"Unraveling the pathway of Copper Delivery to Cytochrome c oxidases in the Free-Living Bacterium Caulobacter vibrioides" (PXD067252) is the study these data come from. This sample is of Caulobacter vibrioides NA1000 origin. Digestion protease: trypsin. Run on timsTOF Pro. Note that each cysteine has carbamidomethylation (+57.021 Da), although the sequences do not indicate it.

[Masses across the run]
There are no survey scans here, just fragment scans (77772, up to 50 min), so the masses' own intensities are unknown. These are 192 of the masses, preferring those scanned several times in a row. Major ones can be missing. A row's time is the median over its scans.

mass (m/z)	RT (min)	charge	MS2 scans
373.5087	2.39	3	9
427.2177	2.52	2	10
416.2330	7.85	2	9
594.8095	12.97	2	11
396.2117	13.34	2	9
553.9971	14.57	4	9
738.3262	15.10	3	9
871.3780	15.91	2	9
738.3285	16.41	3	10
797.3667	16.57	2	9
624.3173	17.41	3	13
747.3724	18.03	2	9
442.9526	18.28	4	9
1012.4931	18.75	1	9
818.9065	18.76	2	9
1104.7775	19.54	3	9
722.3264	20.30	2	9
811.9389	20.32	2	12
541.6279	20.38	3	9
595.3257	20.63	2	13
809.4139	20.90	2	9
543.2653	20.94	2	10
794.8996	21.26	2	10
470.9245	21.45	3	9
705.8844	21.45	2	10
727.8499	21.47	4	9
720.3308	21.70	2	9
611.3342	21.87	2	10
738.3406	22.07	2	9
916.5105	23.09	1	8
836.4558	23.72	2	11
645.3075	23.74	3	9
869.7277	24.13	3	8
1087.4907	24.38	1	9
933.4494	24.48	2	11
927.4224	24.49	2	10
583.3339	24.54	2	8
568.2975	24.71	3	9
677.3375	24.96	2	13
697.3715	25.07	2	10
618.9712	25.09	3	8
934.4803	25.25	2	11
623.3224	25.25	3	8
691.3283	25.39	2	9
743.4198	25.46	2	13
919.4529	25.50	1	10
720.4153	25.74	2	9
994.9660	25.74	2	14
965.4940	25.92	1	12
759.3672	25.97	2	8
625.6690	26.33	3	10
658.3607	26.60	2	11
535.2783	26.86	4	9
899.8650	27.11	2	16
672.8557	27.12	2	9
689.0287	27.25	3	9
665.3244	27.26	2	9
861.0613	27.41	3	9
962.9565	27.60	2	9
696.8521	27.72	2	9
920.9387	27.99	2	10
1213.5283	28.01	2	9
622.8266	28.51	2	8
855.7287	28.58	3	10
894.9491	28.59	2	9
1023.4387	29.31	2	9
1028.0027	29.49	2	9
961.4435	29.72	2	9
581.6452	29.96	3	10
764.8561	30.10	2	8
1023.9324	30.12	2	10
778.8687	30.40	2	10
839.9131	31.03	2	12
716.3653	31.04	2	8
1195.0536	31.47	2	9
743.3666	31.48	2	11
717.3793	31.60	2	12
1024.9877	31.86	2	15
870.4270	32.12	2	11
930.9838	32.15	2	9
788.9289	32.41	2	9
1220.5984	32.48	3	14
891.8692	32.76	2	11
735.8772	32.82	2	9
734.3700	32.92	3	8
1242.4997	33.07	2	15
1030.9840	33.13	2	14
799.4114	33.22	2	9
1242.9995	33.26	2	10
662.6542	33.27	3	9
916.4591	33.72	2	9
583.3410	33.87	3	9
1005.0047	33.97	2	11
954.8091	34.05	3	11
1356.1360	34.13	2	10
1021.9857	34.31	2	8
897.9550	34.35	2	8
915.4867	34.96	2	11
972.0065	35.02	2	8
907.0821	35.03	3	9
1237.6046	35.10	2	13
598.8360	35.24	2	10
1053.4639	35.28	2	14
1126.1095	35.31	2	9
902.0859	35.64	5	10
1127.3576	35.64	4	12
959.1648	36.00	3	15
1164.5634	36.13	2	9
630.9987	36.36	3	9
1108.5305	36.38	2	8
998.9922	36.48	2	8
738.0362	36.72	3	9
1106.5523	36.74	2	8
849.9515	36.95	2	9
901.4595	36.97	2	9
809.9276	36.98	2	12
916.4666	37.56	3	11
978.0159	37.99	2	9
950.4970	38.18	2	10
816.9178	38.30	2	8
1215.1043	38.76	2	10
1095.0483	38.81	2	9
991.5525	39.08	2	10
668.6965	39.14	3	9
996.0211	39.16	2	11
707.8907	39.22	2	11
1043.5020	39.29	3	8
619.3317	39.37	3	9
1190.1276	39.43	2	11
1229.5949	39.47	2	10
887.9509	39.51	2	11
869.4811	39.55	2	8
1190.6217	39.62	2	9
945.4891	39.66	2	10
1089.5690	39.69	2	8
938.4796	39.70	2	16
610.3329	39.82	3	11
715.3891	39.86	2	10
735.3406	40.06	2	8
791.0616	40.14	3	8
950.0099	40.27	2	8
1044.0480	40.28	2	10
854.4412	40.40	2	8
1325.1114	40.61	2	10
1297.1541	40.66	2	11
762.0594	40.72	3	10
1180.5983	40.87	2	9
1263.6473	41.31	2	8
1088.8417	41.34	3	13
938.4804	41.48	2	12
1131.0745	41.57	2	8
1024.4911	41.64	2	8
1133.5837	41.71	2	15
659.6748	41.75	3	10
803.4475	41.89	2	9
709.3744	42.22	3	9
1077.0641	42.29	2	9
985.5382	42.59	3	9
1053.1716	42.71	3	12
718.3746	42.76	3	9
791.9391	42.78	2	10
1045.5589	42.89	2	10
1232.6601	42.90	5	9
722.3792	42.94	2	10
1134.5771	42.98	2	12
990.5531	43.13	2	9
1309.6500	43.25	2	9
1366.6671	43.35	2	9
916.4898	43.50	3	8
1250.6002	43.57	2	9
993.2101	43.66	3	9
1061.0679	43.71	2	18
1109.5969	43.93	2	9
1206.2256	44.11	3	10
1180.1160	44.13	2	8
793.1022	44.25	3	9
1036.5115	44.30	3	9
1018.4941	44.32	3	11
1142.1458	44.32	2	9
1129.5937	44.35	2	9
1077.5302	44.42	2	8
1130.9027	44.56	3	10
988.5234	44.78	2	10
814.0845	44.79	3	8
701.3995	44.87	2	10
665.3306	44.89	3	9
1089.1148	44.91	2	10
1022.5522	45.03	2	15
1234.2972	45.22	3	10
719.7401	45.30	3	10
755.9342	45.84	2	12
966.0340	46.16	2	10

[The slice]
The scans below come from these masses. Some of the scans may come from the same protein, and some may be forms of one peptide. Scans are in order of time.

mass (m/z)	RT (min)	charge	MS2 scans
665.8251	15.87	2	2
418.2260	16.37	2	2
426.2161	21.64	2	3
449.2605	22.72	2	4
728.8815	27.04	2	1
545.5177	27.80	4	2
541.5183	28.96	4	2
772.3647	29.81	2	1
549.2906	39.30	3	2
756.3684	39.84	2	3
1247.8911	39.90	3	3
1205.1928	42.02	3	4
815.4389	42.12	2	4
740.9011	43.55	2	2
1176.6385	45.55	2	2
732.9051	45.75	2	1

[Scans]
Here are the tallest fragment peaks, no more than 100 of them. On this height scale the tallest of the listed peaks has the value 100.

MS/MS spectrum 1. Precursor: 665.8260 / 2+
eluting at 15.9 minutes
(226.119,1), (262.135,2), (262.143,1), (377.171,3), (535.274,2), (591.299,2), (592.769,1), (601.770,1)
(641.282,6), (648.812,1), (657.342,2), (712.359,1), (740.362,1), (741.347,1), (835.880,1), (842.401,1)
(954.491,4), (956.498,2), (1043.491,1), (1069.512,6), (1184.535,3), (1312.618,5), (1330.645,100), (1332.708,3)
Ions assigned: 262.143 y2+ +DK | 377.171 y3+ +D | 591.299 y5+ +TL | 1043.491 y9+ | 641.282 b5+ | 740.362 b6+ +V | 954.491 b8+ +TL | 1069.512 b9+ +D | 1184.535 b10+ +D | 592.769 b10++ | 712.359 a6+ | 1330.645 parent+
Shortlist:
1) MRHSEVTLDDK	0.99

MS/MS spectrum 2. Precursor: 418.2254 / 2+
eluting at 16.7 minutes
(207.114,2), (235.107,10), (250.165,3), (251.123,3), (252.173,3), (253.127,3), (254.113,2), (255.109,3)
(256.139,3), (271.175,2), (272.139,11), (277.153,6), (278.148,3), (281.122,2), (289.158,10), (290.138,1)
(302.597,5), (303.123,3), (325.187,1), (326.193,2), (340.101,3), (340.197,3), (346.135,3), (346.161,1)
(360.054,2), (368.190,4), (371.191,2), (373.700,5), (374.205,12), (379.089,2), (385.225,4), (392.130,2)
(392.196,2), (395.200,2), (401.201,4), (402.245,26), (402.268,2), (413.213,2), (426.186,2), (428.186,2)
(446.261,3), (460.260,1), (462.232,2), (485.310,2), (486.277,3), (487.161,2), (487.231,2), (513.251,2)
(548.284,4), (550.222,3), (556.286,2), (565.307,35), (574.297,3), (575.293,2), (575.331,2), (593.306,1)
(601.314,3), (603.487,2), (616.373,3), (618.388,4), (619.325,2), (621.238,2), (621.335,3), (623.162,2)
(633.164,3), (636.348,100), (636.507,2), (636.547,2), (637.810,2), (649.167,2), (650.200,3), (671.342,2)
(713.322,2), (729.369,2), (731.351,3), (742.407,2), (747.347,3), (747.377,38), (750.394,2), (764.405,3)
Ions assigned: 289.158 y2+ +NR | 402.245 y3+ +L | 565.307 y4+ +Y | 636.348 y5+ +A | 764.405 y6+ +Q | 272.139 y2-NH3+ | 385.225 y3-NH3+ | 548.284 y4-NH3+ | 619.325 y5-NH3+ | 747.377 y6-NH3+ | 253.127 b3-H2O+ | 254.113 b3-NH3+ | 207.114 int(AY-CO) | 235.107 int(AY) | 277.153 int(YL) | 462.232 int(AYLN)
Shortlist:
1) AQAYLNR	0.99

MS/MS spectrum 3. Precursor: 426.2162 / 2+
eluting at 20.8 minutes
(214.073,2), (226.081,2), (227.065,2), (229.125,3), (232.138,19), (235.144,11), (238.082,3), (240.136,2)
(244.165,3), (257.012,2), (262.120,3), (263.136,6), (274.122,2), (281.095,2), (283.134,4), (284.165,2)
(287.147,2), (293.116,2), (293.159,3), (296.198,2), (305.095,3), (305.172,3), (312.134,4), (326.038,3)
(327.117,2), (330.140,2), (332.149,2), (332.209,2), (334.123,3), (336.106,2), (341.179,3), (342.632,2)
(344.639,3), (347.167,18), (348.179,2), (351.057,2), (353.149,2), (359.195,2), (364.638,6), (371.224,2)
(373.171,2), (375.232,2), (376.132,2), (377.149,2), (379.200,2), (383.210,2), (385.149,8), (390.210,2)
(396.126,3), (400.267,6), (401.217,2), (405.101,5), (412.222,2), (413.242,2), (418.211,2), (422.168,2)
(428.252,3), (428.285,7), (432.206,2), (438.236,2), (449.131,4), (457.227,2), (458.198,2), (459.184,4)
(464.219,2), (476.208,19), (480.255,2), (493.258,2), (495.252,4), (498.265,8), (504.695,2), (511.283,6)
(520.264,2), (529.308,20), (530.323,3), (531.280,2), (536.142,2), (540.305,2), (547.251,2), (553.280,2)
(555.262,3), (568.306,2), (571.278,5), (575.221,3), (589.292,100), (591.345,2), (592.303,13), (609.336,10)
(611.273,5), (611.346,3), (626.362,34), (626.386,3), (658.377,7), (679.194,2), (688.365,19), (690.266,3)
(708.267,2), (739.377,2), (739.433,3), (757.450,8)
Ions assigned: 232.138 y2+ +GR | 347.167 y3+ +D | 476.208 y4+ +E | 589.292 y5+ +L | 688.365 y6+ +V | 263.136 b2+ +YV | 330.140 y3-NH3+ | 458.198 y4-H2O+ | 459.184 y4-NH3+ | 571.278 y5-H2O+ | 235.144 a2+ | 457.227 int(VLED)
Shortlist:
1) YVLEDGR	0.99

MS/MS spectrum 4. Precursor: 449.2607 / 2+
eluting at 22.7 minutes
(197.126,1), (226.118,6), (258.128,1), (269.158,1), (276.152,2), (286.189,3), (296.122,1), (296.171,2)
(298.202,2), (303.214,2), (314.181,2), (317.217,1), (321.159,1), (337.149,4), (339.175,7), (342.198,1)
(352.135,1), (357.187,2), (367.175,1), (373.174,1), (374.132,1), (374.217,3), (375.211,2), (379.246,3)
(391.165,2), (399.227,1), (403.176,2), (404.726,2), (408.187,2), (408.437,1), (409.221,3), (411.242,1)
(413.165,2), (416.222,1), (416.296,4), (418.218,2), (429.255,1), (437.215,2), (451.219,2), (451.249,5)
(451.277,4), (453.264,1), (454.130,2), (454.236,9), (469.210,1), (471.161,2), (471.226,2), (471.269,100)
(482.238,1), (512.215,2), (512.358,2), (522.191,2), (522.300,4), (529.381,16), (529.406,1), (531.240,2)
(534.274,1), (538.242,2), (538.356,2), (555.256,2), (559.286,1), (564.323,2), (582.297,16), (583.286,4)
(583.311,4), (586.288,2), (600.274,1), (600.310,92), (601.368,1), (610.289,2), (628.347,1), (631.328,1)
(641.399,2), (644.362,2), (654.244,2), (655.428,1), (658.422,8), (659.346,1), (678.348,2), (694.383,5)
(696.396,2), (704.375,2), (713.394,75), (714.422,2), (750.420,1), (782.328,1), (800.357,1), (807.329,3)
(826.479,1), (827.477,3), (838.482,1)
Ions assigned: 374.217 y3+ +QAR | 471.269 y4+ +P | 600.310 y5+ +E | 713.394 y6+ +I | 826.479 y7+ +L | 357.187 y3-NH3+ | 582.297 y5-H2O+ | 583.286 y5-NH3+ | 226.118 int(PQ)
Shortlist:
1) ALIEPQAR	0.99

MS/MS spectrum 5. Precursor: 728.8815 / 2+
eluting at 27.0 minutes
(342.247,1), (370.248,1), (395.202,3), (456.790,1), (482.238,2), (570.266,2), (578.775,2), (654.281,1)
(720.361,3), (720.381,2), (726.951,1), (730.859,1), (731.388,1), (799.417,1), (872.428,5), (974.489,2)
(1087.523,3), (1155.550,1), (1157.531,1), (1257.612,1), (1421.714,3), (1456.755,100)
Ions assigned: 395.202 y3+ +GYR | 482.238 y4+ +S | 872.428 y8+ | 1087.523 y10+ +NT | 1257.612 y12+ +GL | 370.248 b4+ | 720.361 parent-NH3++ | 1456.755 parent+
Shortlist:
1) KAGLNTGGYLSGYR	0.90

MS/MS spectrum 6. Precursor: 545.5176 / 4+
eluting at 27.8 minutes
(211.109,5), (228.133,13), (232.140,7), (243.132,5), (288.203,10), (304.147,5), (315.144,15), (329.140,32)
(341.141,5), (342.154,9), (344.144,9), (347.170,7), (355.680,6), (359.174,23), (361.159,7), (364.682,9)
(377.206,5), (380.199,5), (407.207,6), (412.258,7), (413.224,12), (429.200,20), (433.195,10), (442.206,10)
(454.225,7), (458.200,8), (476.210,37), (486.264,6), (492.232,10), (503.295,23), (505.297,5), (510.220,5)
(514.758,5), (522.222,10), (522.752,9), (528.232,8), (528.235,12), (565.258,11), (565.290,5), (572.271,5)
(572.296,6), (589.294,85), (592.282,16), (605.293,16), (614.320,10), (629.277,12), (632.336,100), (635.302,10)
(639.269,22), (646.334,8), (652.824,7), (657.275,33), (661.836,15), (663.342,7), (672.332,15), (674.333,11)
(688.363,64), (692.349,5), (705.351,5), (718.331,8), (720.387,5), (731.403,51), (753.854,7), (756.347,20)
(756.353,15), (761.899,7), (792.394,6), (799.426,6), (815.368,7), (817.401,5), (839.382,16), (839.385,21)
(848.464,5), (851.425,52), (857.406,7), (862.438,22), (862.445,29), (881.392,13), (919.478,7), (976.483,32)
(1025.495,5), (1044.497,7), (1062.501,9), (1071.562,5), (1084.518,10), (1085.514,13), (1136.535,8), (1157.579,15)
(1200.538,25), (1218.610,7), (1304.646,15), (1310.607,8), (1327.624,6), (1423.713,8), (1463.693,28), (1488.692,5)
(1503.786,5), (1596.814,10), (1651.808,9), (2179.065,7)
Relative to scan 3, the neutral mass is about 1327.62 Da heavier. The peaks in common include scan 3's y2+, y3+, y4+, y5+ and y6+.
Ions assigned: 232.140 y2+ +GR | 347.170 y3+ +D | 476.210 y4+ +E | 589.294 y5+ +L | 688.363 y6+ +V | 851.425 y7+ +Y | 605.293 y10++ +DDK | 661.836 y11++ +L | 1423.713 y12+ +T | 761.899 y13++ +V | 1651.808 y14+ +E | 304.147 b2+ +M[+15.9949]R | 528.235 b4+ +HS | 657.275 b5+ +E | 329.140 b5++ | 756.347 b6+ +V | 857.406 b7+ +T | 429.200 b7++ | 1085.514 b9+ +LD | 1200.538 b10+ +D | 458.200 y4-H2O+ | 572.271 y5-NH3+ | 1304.646 y11-H2O+ | 652.824 y11-H2O++ | 817.401 y14-H2O++ | 377.206 b3-CH4SO+ | 510.220 b4-H2O+ | 639.269 b5-H2O+ | 692.349 b6-CH4SO+ | 839.382 b7-H2O+ | 1136.535 b10-CH4SO+ | 1310.607 b11-H2O+ | 243.132 int(LE) | 344.144 int(LDD) | 522.222 int(DDKY)
Shortlist:
1) M[+15.9949]RHSEVTLDDKYVLEDGR	0.99
Apparently also in the isolation window: LNMVESQIR, charge 2, m/z 545.29; its peaks: 228.133 b2+ | 288.203 y2+ | 359.174 b3+ | 503.295 y4+ | 632.336 y5+ | 731.403 y6+ | 862.445 y7+ | 976.483 y8+

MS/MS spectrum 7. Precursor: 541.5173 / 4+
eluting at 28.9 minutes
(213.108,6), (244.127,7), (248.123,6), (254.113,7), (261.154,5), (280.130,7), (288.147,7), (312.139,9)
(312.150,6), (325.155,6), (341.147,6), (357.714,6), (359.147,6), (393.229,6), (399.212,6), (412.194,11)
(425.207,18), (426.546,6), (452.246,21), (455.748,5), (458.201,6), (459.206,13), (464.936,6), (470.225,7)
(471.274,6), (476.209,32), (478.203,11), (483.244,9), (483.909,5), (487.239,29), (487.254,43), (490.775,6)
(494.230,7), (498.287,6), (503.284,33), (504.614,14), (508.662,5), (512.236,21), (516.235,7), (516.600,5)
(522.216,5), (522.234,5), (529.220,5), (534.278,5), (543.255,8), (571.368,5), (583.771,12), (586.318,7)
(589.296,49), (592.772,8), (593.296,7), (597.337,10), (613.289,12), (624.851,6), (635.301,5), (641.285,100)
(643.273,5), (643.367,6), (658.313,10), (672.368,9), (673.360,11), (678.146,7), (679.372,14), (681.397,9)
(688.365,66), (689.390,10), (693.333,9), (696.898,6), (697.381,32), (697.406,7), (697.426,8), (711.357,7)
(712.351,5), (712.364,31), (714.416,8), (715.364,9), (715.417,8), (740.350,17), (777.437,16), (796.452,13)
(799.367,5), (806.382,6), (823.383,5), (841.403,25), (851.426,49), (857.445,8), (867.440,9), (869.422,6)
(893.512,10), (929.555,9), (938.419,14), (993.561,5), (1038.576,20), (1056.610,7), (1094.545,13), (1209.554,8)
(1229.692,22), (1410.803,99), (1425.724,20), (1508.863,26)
Relative to scan 6, the neutral mass is about 16.00 Da lighter. Shared peaks include scan 6's y4+, y5+, y6+ and y7+. Shifted by that mass: scan 6's b2+ to 288.147, b4+ to 512.236, b5+ to 641.285, b6+ to 740.350, b7+ to 841.403.
Ions assigned: 476.209 y4+ | 589.296 y5+ +L | 688.365 y6+ +V | 851.426 y7+ +Y | 1094.545 y9+ +DK | 1209.554 y10+ +D | 712.351 y12++ +TL | 288.147 b2+ +MR | 425.207 b3+ +H | 213.108 b3++ | 512.236 b4+ +S | 641.285 b5+ +E | 740.350 b6+ +V | 841.403 b7+ +T | 592.772 b10++ +LDD | 458.201 y4-H2O+ | 494.230 b4-H2O+ | 312.139 b5-H2O++ | 823.383 b7-H2O+ | 412.194 b7-H2O++ | 583.771 b10-H2O++ | 613.289 a5+ | 522.216 int(DDKY)
Shortlist:
1) MRHSEVTLDDKYVLEDGR	0.99

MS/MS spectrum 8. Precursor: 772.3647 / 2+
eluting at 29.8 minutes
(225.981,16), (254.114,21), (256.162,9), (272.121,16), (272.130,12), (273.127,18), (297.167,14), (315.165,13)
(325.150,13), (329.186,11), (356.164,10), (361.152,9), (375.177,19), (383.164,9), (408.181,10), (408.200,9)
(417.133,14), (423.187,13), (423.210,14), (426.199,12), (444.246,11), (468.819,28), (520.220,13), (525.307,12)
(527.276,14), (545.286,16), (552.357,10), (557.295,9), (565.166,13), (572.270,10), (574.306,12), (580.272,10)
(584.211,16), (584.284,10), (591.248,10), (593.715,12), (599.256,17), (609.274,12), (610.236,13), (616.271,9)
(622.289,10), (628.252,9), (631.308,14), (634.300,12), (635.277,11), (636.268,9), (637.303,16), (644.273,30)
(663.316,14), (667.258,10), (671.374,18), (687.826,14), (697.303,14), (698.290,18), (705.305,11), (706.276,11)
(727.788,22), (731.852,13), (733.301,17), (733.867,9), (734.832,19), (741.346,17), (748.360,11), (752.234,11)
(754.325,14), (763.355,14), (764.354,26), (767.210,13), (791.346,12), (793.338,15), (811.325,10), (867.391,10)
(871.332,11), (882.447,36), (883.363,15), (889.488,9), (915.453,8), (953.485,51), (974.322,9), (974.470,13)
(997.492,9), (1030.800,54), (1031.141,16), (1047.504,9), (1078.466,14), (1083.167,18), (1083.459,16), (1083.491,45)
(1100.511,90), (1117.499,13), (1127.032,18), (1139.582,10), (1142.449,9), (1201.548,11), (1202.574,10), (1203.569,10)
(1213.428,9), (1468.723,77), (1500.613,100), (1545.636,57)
Ions assigned: 882.447 y8+ | 953.485 y9+ +A | 1100.511 y10+ +M[+15.9949] | 1201.548 y11+ +T | 272.121 b3+ +EAA | 591.248 b6+ +ATM[+15.9949] | 1142.449 b11+ | 671.374 y7-CH4SO+ | 1083.491 y10-NH3+ | 663.316 y13-H2O++ | 254.114 b3-H2O+ | 325.150 b4-H2O+ | 426.199 b5-H2O+ | 644.273 b7-H2O+ | 791.346 b8-H2O+ | 763.355 parent-H2O++ | 315.165 int(AAAT)
Shortlist:
1) EAAATM[+15.9949]AFGM[+15.9949]EALAK	0.90

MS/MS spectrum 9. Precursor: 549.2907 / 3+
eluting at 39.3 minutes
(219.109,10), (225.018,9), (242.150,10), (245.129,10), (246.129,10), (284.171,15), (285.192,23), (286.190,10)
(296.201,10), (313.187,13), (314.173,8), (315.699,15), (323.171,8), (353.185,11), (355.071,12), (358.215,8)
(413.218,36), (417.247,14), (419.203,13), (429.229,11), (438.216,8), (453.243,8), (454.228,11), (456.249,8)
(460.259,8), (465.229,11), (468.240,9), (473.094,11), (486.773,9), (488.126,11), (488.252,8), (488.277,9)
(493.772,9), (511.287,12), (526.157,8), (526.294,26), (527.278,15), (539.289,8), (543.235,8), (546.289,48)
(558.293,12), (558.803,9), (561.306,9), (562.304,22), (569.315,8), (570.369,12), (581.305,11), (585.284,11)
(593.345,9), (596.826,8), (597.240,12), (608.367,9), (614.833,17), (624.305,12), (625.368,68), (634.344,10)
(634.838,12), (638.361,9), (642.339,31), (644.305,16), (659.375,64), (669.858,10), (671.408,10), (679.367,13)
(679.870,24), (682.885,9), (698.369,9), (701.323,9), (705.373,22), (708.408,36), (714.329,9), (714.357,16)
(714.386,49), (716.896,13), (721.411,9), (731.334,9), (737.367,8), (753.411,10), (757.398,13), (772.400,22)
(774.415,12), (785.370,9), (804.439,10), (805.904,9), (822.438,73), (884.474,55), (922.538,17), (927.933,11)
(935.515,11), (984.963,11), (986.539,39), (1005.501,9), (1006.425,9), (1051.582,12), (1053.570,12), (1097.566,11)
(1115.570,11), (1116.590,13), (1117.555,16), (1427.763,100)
Ions assigned: 284.171 y2+ +HK | 413.218 y3+ +E | 526.294 y4+ +I | 625.368 y5+ +V | 313.187 y5++ | 772.400 y6+ +M[+15.9949] | 986.539 y8+ +TL | 493.772 y8++ | 1115.570 y9+ +E | 558.293 y9++ | 614.833 y10++ +L | 1427.763 y13+ +AAG | 714.386 y13++ | 219.109 b2+ +AF | 708.408 y6-CH4SO+ | 922.538 y8-CH4SO+ | 1051.582 y9-CH4SO+ | 1097.566 y9-H2O+ | 634.344 y11-H2O++ | 634.838 y11-NH3++ | 669.858 y12-H2O++ | 705.373 y13-H2O++ | 242.150 int(AGL)
Shortlist:
1) AFAAGLETLM[+15.9949]VIEHK	0.99

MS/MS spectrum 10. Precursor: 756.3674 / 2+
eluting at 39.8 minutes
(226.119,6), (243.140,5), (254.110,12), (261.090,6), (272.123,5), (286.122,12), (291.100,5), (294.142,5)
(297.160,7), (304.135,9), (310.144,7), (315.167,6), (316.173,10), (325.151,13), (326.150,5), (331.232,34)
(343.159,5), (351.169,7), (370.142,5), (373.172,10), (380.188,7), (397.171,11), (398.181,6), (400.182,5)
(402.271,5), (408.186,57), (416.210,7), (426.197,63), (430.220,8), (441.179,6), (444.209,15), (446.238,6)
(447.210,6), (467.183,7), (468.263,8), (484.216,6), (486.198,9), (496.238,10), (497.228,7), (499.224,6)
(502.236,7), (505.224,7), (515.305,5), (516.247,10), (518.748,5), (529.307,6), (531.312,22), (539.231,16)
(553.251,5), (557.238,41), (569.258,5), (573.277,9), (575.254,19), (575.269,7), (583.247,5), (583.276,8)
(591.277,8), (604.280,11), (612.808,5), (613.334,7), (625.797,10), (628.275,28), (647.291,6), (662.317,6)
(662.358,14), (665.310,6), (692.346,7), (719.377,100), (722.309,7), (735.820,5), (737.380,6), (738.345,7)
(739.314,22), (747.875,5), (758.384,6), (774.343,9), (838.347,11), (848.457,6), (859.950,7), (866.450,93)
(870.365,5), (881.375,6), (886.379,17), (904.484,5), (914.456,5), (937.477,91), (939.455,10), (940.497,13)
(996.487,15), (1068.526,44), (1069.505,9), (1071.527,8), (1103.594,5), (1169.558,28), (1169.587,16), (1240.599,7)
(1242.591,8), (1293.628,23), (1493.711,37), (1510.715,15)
Compared with scan 8, this peptide measures about 31.99 Da lighter. Recurring here: that scan's b3+. Moved by the same mass: scan 8's y10+ to 1068.526, y11+ to 1169.558.
Ions assigned: 331.232 y3+ +LAK | 402.271 y4+ +A | 531.312 y5+ +E | 662.358 y6+ +M | 719.377 y7+ +G | 866.450 y8+ +F | 937.477 y9+ +A | 1068.526 y10+ +M | 1169.558 y11+ +T | 1240.599 y12+ +A | 272.123 b3+ +EAA | 343.159 b4+ +A | 444.209 b5+ +T | 575.254 b6+ +M | 1293.628 y13-H2O+ | 254.110 b3-H2O+ | 325.151 b4-H2O+ | 426.197 b5-H2O+ | 557.238 b6-H2O+ | 628.275 b7-H2O+ | 315.167 a4+ | 261.090 int(ME)
Shortlist:
1) EAAATMAFGMEALAK	0.99

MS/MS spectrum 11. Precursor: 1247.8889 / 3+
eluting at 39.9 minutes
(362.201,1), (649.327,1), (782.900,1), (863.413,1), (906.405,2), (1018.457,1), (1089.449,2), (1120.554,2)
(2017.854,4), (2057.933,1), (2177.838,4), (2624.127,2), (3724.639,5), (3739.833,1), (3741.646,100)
Ions assigned: 362.201 y3+ +QSK | 649.327 y6+ +ESA | 906.405 y9+ +EGA | 1120.554 y11+ +TL | 782.900 y15++ | 2057.933 y19+ | 2017.854 b17+ | 2177.838 b18+ +C | 1089.449 b18++ | 3741.646 parent+
Shortlist:
1) KINQSSCNQDYSCVEGFCPSFITLEGAESAQSK	0.60

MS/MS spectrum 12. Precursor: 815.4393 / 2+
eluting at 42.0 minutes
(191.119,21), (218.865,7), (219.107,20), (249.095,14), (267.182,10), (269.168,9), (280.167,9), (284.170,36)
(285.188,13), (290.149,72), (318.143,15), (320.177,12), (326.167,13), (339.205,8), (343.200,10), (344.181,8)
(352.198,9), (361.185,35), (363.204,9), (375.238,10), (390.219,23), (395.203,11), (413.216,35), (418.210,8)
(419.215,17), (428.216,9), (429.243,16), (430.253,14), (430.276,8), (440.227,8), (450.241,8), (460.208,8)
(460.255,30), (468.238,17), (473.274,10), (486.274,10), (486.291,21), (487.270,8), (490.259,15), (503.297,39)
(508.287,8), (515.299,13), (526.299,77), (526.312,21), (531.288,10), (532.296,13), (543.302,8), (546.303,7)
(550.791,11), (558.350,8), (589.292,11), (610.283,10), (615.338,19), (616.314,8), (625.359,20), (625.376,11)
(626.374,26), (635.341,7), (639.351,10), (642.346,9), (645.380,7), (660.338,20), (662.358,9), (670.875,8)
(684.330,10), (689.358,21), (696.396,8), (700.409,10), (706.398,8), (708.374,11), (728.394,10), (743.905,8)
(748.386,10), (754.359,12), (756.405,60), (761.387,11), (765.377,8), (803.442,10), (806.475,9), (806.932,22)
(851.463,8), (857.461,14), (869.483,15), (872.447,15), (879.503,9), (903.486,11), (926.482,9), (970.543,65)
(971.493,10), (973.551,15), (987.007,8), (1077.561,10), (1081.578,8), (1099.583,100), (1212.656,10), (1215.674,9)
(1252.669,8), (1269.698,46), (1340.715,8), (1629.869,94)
Compared with scan 9, the neutral mass is about 15.99 Da lighter. The peaks in common include that scan's y2+, y3+, y4+ and y5+. Shifted by that mass: scan 9's y6+ to 756.405, y8+ to 970.543, y9+ to 1099.583.
Ions assigned: 284.170 y2+ +HK | 413.216 y3+ +E | 526.299 y4+ +I | 625.359 y5+ +V | 756.405 y6+ +M | 869.483 y7+ +L | 970.543 y8+ +T | 1099.583 y9+ +E | 1212.656 y10+ +L | 1269.698 y11+ +G | 635.341 y11++ | 1340.715 y12+ +A | 670.875 y12++ | 290.149 b3+ +AFA | 361.185 b4+ +A | 418.210 b5+ +G | 531.288 b6+ +L | 660.338 b7+ +E | 761.387 b8+ +T | 395.203 y3-H2O+ | 508.287 y4-H2O+ | 1081.578 y9-H2O+ | 1252.669 y11-NH3+ | 662.358 y12-NH3++ | 191.119 a2+ | 503.297 a6+ | 806.932 parent-NH3++ | 1629.869 parent+ | 344.181 int(LET)
Shortlist:
1) AFAAGLETLMVIEHK	0.99

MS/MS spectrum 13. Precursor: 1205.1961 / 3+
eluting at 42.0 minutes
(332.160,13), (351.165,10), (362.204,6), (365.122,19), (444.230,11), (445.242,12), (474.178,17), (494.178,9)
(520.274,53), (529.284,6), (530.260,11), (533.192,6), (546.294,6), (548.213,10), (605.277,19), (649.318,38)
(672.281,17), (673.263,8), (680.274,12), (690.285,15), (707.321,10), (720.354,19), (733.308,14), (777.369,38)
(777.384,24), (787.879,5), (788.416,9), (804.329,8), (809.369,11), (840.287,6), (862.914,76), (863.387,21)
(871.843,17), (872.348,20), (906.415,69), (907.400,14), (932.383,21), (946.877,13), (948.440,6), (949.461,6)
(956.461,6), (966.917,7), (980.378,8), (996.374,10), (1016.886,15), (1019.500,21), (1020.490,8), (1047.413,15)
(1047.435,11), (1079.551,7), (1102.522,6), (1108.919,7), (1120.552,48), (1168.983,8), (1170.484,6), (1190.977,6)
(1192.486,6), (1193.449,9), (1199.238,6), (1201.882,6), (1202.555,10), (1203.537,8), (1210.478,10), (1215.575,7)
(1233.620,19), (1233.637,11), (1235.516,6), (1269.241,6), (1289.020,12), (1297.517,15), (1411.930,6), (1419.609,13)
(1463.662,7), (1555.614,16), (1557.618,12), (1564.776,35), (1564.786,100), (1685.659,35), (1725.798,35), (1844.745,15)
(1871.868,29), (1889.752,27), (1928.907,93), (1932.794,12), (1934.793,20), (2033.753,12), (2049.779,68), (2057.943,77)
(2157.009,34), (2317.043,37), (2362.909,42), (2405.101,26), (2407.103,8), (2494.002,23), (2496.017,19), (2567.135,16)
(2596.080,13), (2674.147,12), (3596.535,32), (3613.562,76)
Ions assigned: 362.204 y3+ +QSK | 520.274 y5+ +SA | 649.318 y6+ +E | 720.354 y7+ +A | 777.369 y8+ +G | 906.415 y9+ +E | 1019.500 y10+ +L | 1120.552 y11+ +T | 1233.637 y12+ +I | 1564.786 y15+ +PSF | 862.914 y16++ +C | 1871.868 y17+ +F | 1928.907 y18+ +G | 2057.943 y19+ +E | 2157.009 y20+ +V | 2317.043 y21+ +C | 1202.555 y22++ +S | 2567.135 y23+ +Y | 530.260 b5+ | 690.285 b6+ +C | 804.329 b7+ +N | 932.383 b8+ +Q | 1047.413 b9+ +D | 1210.478 b10+ +Y | 1297.517 b11+ +S | 1685.659 b14+ +CVE | 1889.752 b16+ +GF | 2049.779 b17+ +C | 2494.002 b21+ | 1102.522 y11-H2O+ | 956.461 y18-NH3++ | 1020.490 y19-H2O++ | 672.281 b6-H2O+ | 673.263 b6-NH3+ | 1192.486 b10-H2O+ | 1193.449 b10-NH3+ | 2362.909 b20-H2O+ | 3613.562 parent+ | 332.160 int(PSF) | 445.242 int(PSFI) | 546.294 int(PSFIT)
Shortlist:
1) INQSSCNQDYSCVEGFCPSFITLEGAESAQSK	0.99

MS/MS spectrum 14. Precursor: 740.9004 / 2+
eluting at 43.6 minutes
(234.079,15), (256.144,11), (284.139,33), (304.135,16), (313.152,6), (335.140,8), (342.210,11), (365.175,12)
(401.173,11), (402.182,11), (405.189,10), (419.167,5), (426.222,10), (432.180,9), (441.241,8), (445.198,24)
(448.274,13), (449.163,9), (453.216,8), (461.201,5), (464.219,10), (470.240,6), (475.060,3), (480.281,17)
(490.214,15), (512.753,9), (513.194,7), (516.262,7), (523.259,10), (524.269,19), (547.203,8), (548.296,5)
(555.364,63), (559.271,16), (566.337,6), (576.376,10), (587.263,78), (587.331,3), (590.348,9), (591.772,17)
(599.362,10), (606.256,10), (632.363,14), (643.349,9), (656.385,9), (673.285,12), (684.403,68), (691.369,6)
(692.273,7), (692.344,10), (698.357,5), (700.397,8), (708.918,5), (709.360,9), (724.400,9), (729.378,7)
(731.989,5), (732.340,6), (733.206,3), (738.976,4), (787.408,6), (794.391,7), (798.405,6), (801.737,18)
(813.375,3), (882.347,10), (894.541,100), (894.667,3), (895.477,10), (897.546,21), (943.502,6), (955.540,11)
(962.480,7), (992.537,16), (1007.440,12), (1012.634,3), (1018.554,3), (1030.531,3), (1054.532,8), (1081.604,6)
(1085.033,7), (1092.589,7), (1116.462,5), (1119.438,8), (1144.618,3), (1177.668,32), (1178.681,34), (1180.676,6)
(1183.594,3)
Ions assigned: 555.364 y5+ | 684.403 y6+ +E | 894.541 y8+ +PL | 1177.668 y10+ +PW | 691.369 y12++ +GM[+15.9949] | 304.135 b3+ +VGM[+15.9949] | 587.263 b5+ +PW | 559.271 a5+ | 1178.681 y10+ M+1
Shortlist:
1) VGM[+15.9949]PWPLEPLGLR	0.90

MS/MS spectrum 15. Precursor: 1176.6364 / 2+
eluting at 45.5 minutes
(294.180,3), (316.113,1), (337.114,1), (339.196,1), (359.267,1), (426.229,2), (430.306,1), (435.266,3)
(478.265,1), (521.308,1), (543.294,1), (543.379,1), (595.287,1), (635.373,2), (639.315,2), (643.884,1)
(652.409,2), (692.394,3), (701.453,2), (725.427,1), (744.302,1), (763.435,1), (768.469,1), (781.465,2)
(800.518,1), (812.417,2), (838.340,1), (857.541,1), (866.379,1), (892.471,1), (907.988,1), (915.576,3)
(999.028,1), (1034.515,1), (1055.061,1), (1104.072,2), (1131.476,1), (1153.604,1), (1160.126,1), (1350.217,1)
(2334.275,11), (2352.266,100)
Ions assigned: 359.267 y3+ +LVK | 430.306 y4+ +A | 543.379 y5+ +L | 701.453 y7+ +SA | 800.518 y8+ +V | 857.541 y9+ +G | 339.196 b3+ +QPL | 652.409 b6+ +LSL | 999.028 y21-NH3++ | 1055.061 y22-H2O++ | 1104.072 y23-NH3++ | 435.266 b4-NH3+ | 521.308 b5-H2O+ | 635.373 b6-NH3+ | 692.394 b7-NH3+ | 763.435 b8-NH3+ | 892.471 b9-NH3+ | 2352.266 parent+
Shortlist:
1) QPLLSLGAEDEEGVGGVSALALVK	0.90

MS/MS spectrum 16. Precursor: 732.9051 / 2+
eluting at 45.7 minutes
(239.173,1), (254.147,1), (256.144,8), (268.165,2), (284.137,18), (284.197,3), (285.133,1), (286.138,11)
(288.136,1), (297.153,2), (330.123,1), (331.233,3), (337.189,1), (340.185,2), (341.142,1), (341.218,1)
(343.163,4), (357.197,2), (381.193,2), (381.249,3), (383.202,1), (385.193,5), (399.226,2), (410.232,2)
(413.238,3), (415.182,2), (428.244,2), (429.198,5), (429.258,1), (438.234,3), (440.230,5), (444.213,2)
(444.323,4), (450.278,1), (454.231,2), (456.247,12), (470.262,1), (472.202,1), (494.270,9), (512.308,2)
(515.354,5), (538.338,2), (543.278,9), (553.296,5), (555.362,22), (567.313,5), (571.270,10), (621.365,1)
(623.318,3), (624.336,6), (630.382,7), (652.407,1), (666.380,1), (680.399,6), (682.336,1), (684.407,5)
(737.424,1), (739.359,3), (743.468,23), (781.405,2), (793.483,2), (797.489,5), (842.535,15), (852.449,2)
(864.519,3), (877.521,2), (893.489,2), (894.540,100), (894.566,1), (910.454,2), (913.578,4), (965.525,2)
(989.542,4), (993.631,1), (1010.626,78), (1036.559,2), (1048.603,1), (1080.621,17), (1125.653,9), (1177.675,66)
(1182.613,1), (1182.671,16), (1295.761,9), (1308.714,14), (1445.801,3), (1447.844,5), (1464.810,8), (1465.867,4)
Compared with scan 14, this peptide measures about 15.99 Da lighter. The peaks in common include scan 14's y5+, y6+, y8+ and y10+. Shifted by that mass: scan 14's b3+ to 288.136, b5+ to 571.270.
Ions assigned: 555.362 y5+ | 684.407 y6+ +E | 797.489 y7+ +L | 894.540 y8+ +P | 1080.621 y9+ +W | 1177.675 y10+ +P | 1308.714 y11+ +M | 288.136 b3+ +VGM | 385.193 b4+ +P | 571.270 b5+ +W | 781.405 b7+ +PL | 910.454 b8+ +E | 538.338 y5-NH3+ | 877.521 y8-NH3+ | 357.197 a4+ | 543.278 a5+ | 1464.810 parent+ | 268.165 int(PLG) | 340.185 int(PLE) | 381.193 int(PWP) | 381.249 int(PLGL) | 415.182 int(MPW) | 472.202 int(GMPW) | 623.318 int(PWPLE)
Shortlist:
1) VGMPWPLEPLGLR	0.99
Apparently also in the isolation window: GLLGDPAVLDAILAK, charge 2, m/z 733.43; its peaks: 284.197 b3+ | 331.233 y3+ | 341.218 b4+ | 456.247 b5+ | 515.354 y5+ | 553.296 b6+ | 624.336 b7+ | 630.382 y6+ | 743.468 y7+ | 842.535 y8+ | 913.578 y9+ | 1010.626 y10+ | 1125.653 y11+ | 1182.671 y12+ | 1295.761 y13+

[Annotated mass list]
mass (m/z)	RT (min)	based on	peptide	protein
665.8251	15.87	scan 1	MRHSEVTLDDK	vor
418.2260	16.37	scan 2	AQAYLNR	vor
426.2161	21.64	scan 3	YVLEDGR	vor
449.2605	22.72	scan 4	ALIEPQAR	vor
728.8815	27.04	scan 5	KAGLNTGGYLSGYR	vor
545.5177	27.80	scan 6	M[+15.9949]RHSEVTLDDKYVLEDGR	vor
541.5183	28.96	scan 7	MRHSEVTLDDKYVLEDGR	vor
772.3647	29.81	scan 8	EAAATM[+15.9949]AFGM[+15.9949]EALAK	Nicotinate-nucleotide--dimethylbenzimidazole phosphoribosyltransferase (A0A0H3C745)
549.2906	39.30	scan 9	AFAAGLETLM[+15.9949]VIEHK	vor
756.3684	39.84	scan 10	EAAATMAFGMEALAK	Nicotinate-nucleotide--dimethylbenzimidazole phosphoribosyltransferase (A0A0H3C745)
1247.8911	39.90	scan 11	KINQSSCNQDYSCVEGFCPSFITLEGAESAQSK (uncertain)	vor, if the peptide is right
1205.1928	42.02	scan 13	INQSSCNQDYSCVEGFCPSFITLEGAESAQSK	vor
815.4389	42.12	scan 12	AFAAGLETLMVIEHK	vor
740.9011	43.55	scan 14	VGM[+15.9949]PWPLEPLGLR	vor
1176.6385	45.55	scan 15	QPLLSLGAEDEEGVGGVSALALVK	Nicotinate-nucleotide--dimethylbenzimidazole phosphoribosyltransferase (A0A0H3C745)
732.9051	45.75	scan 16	VGMPWPLEPLGLR	vor

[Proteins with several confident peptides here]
- Scans 1, 2, 3, 4, 5, 6, 7, 9, 12, 13, 14 and 16: 9 peptides of 2-oxoacid ferredoxin oxidoreductase Vor (vor, A0A0H3CCR2). These scans cover residues 1-18, 40-53, 318-345, 347-354, 408-414 and 666-697 of its 1146 residues. Scan 11 may belong here too.
- Scans 8, 10 and 15: 2 peptides of Nicotinate-nucleotide--dimethylbenzimidazole phosphoribosyltransferase (CCNA_01367, A0A0H3C745). These scans cover residues 122-136 and 267-290 of its 296 residues.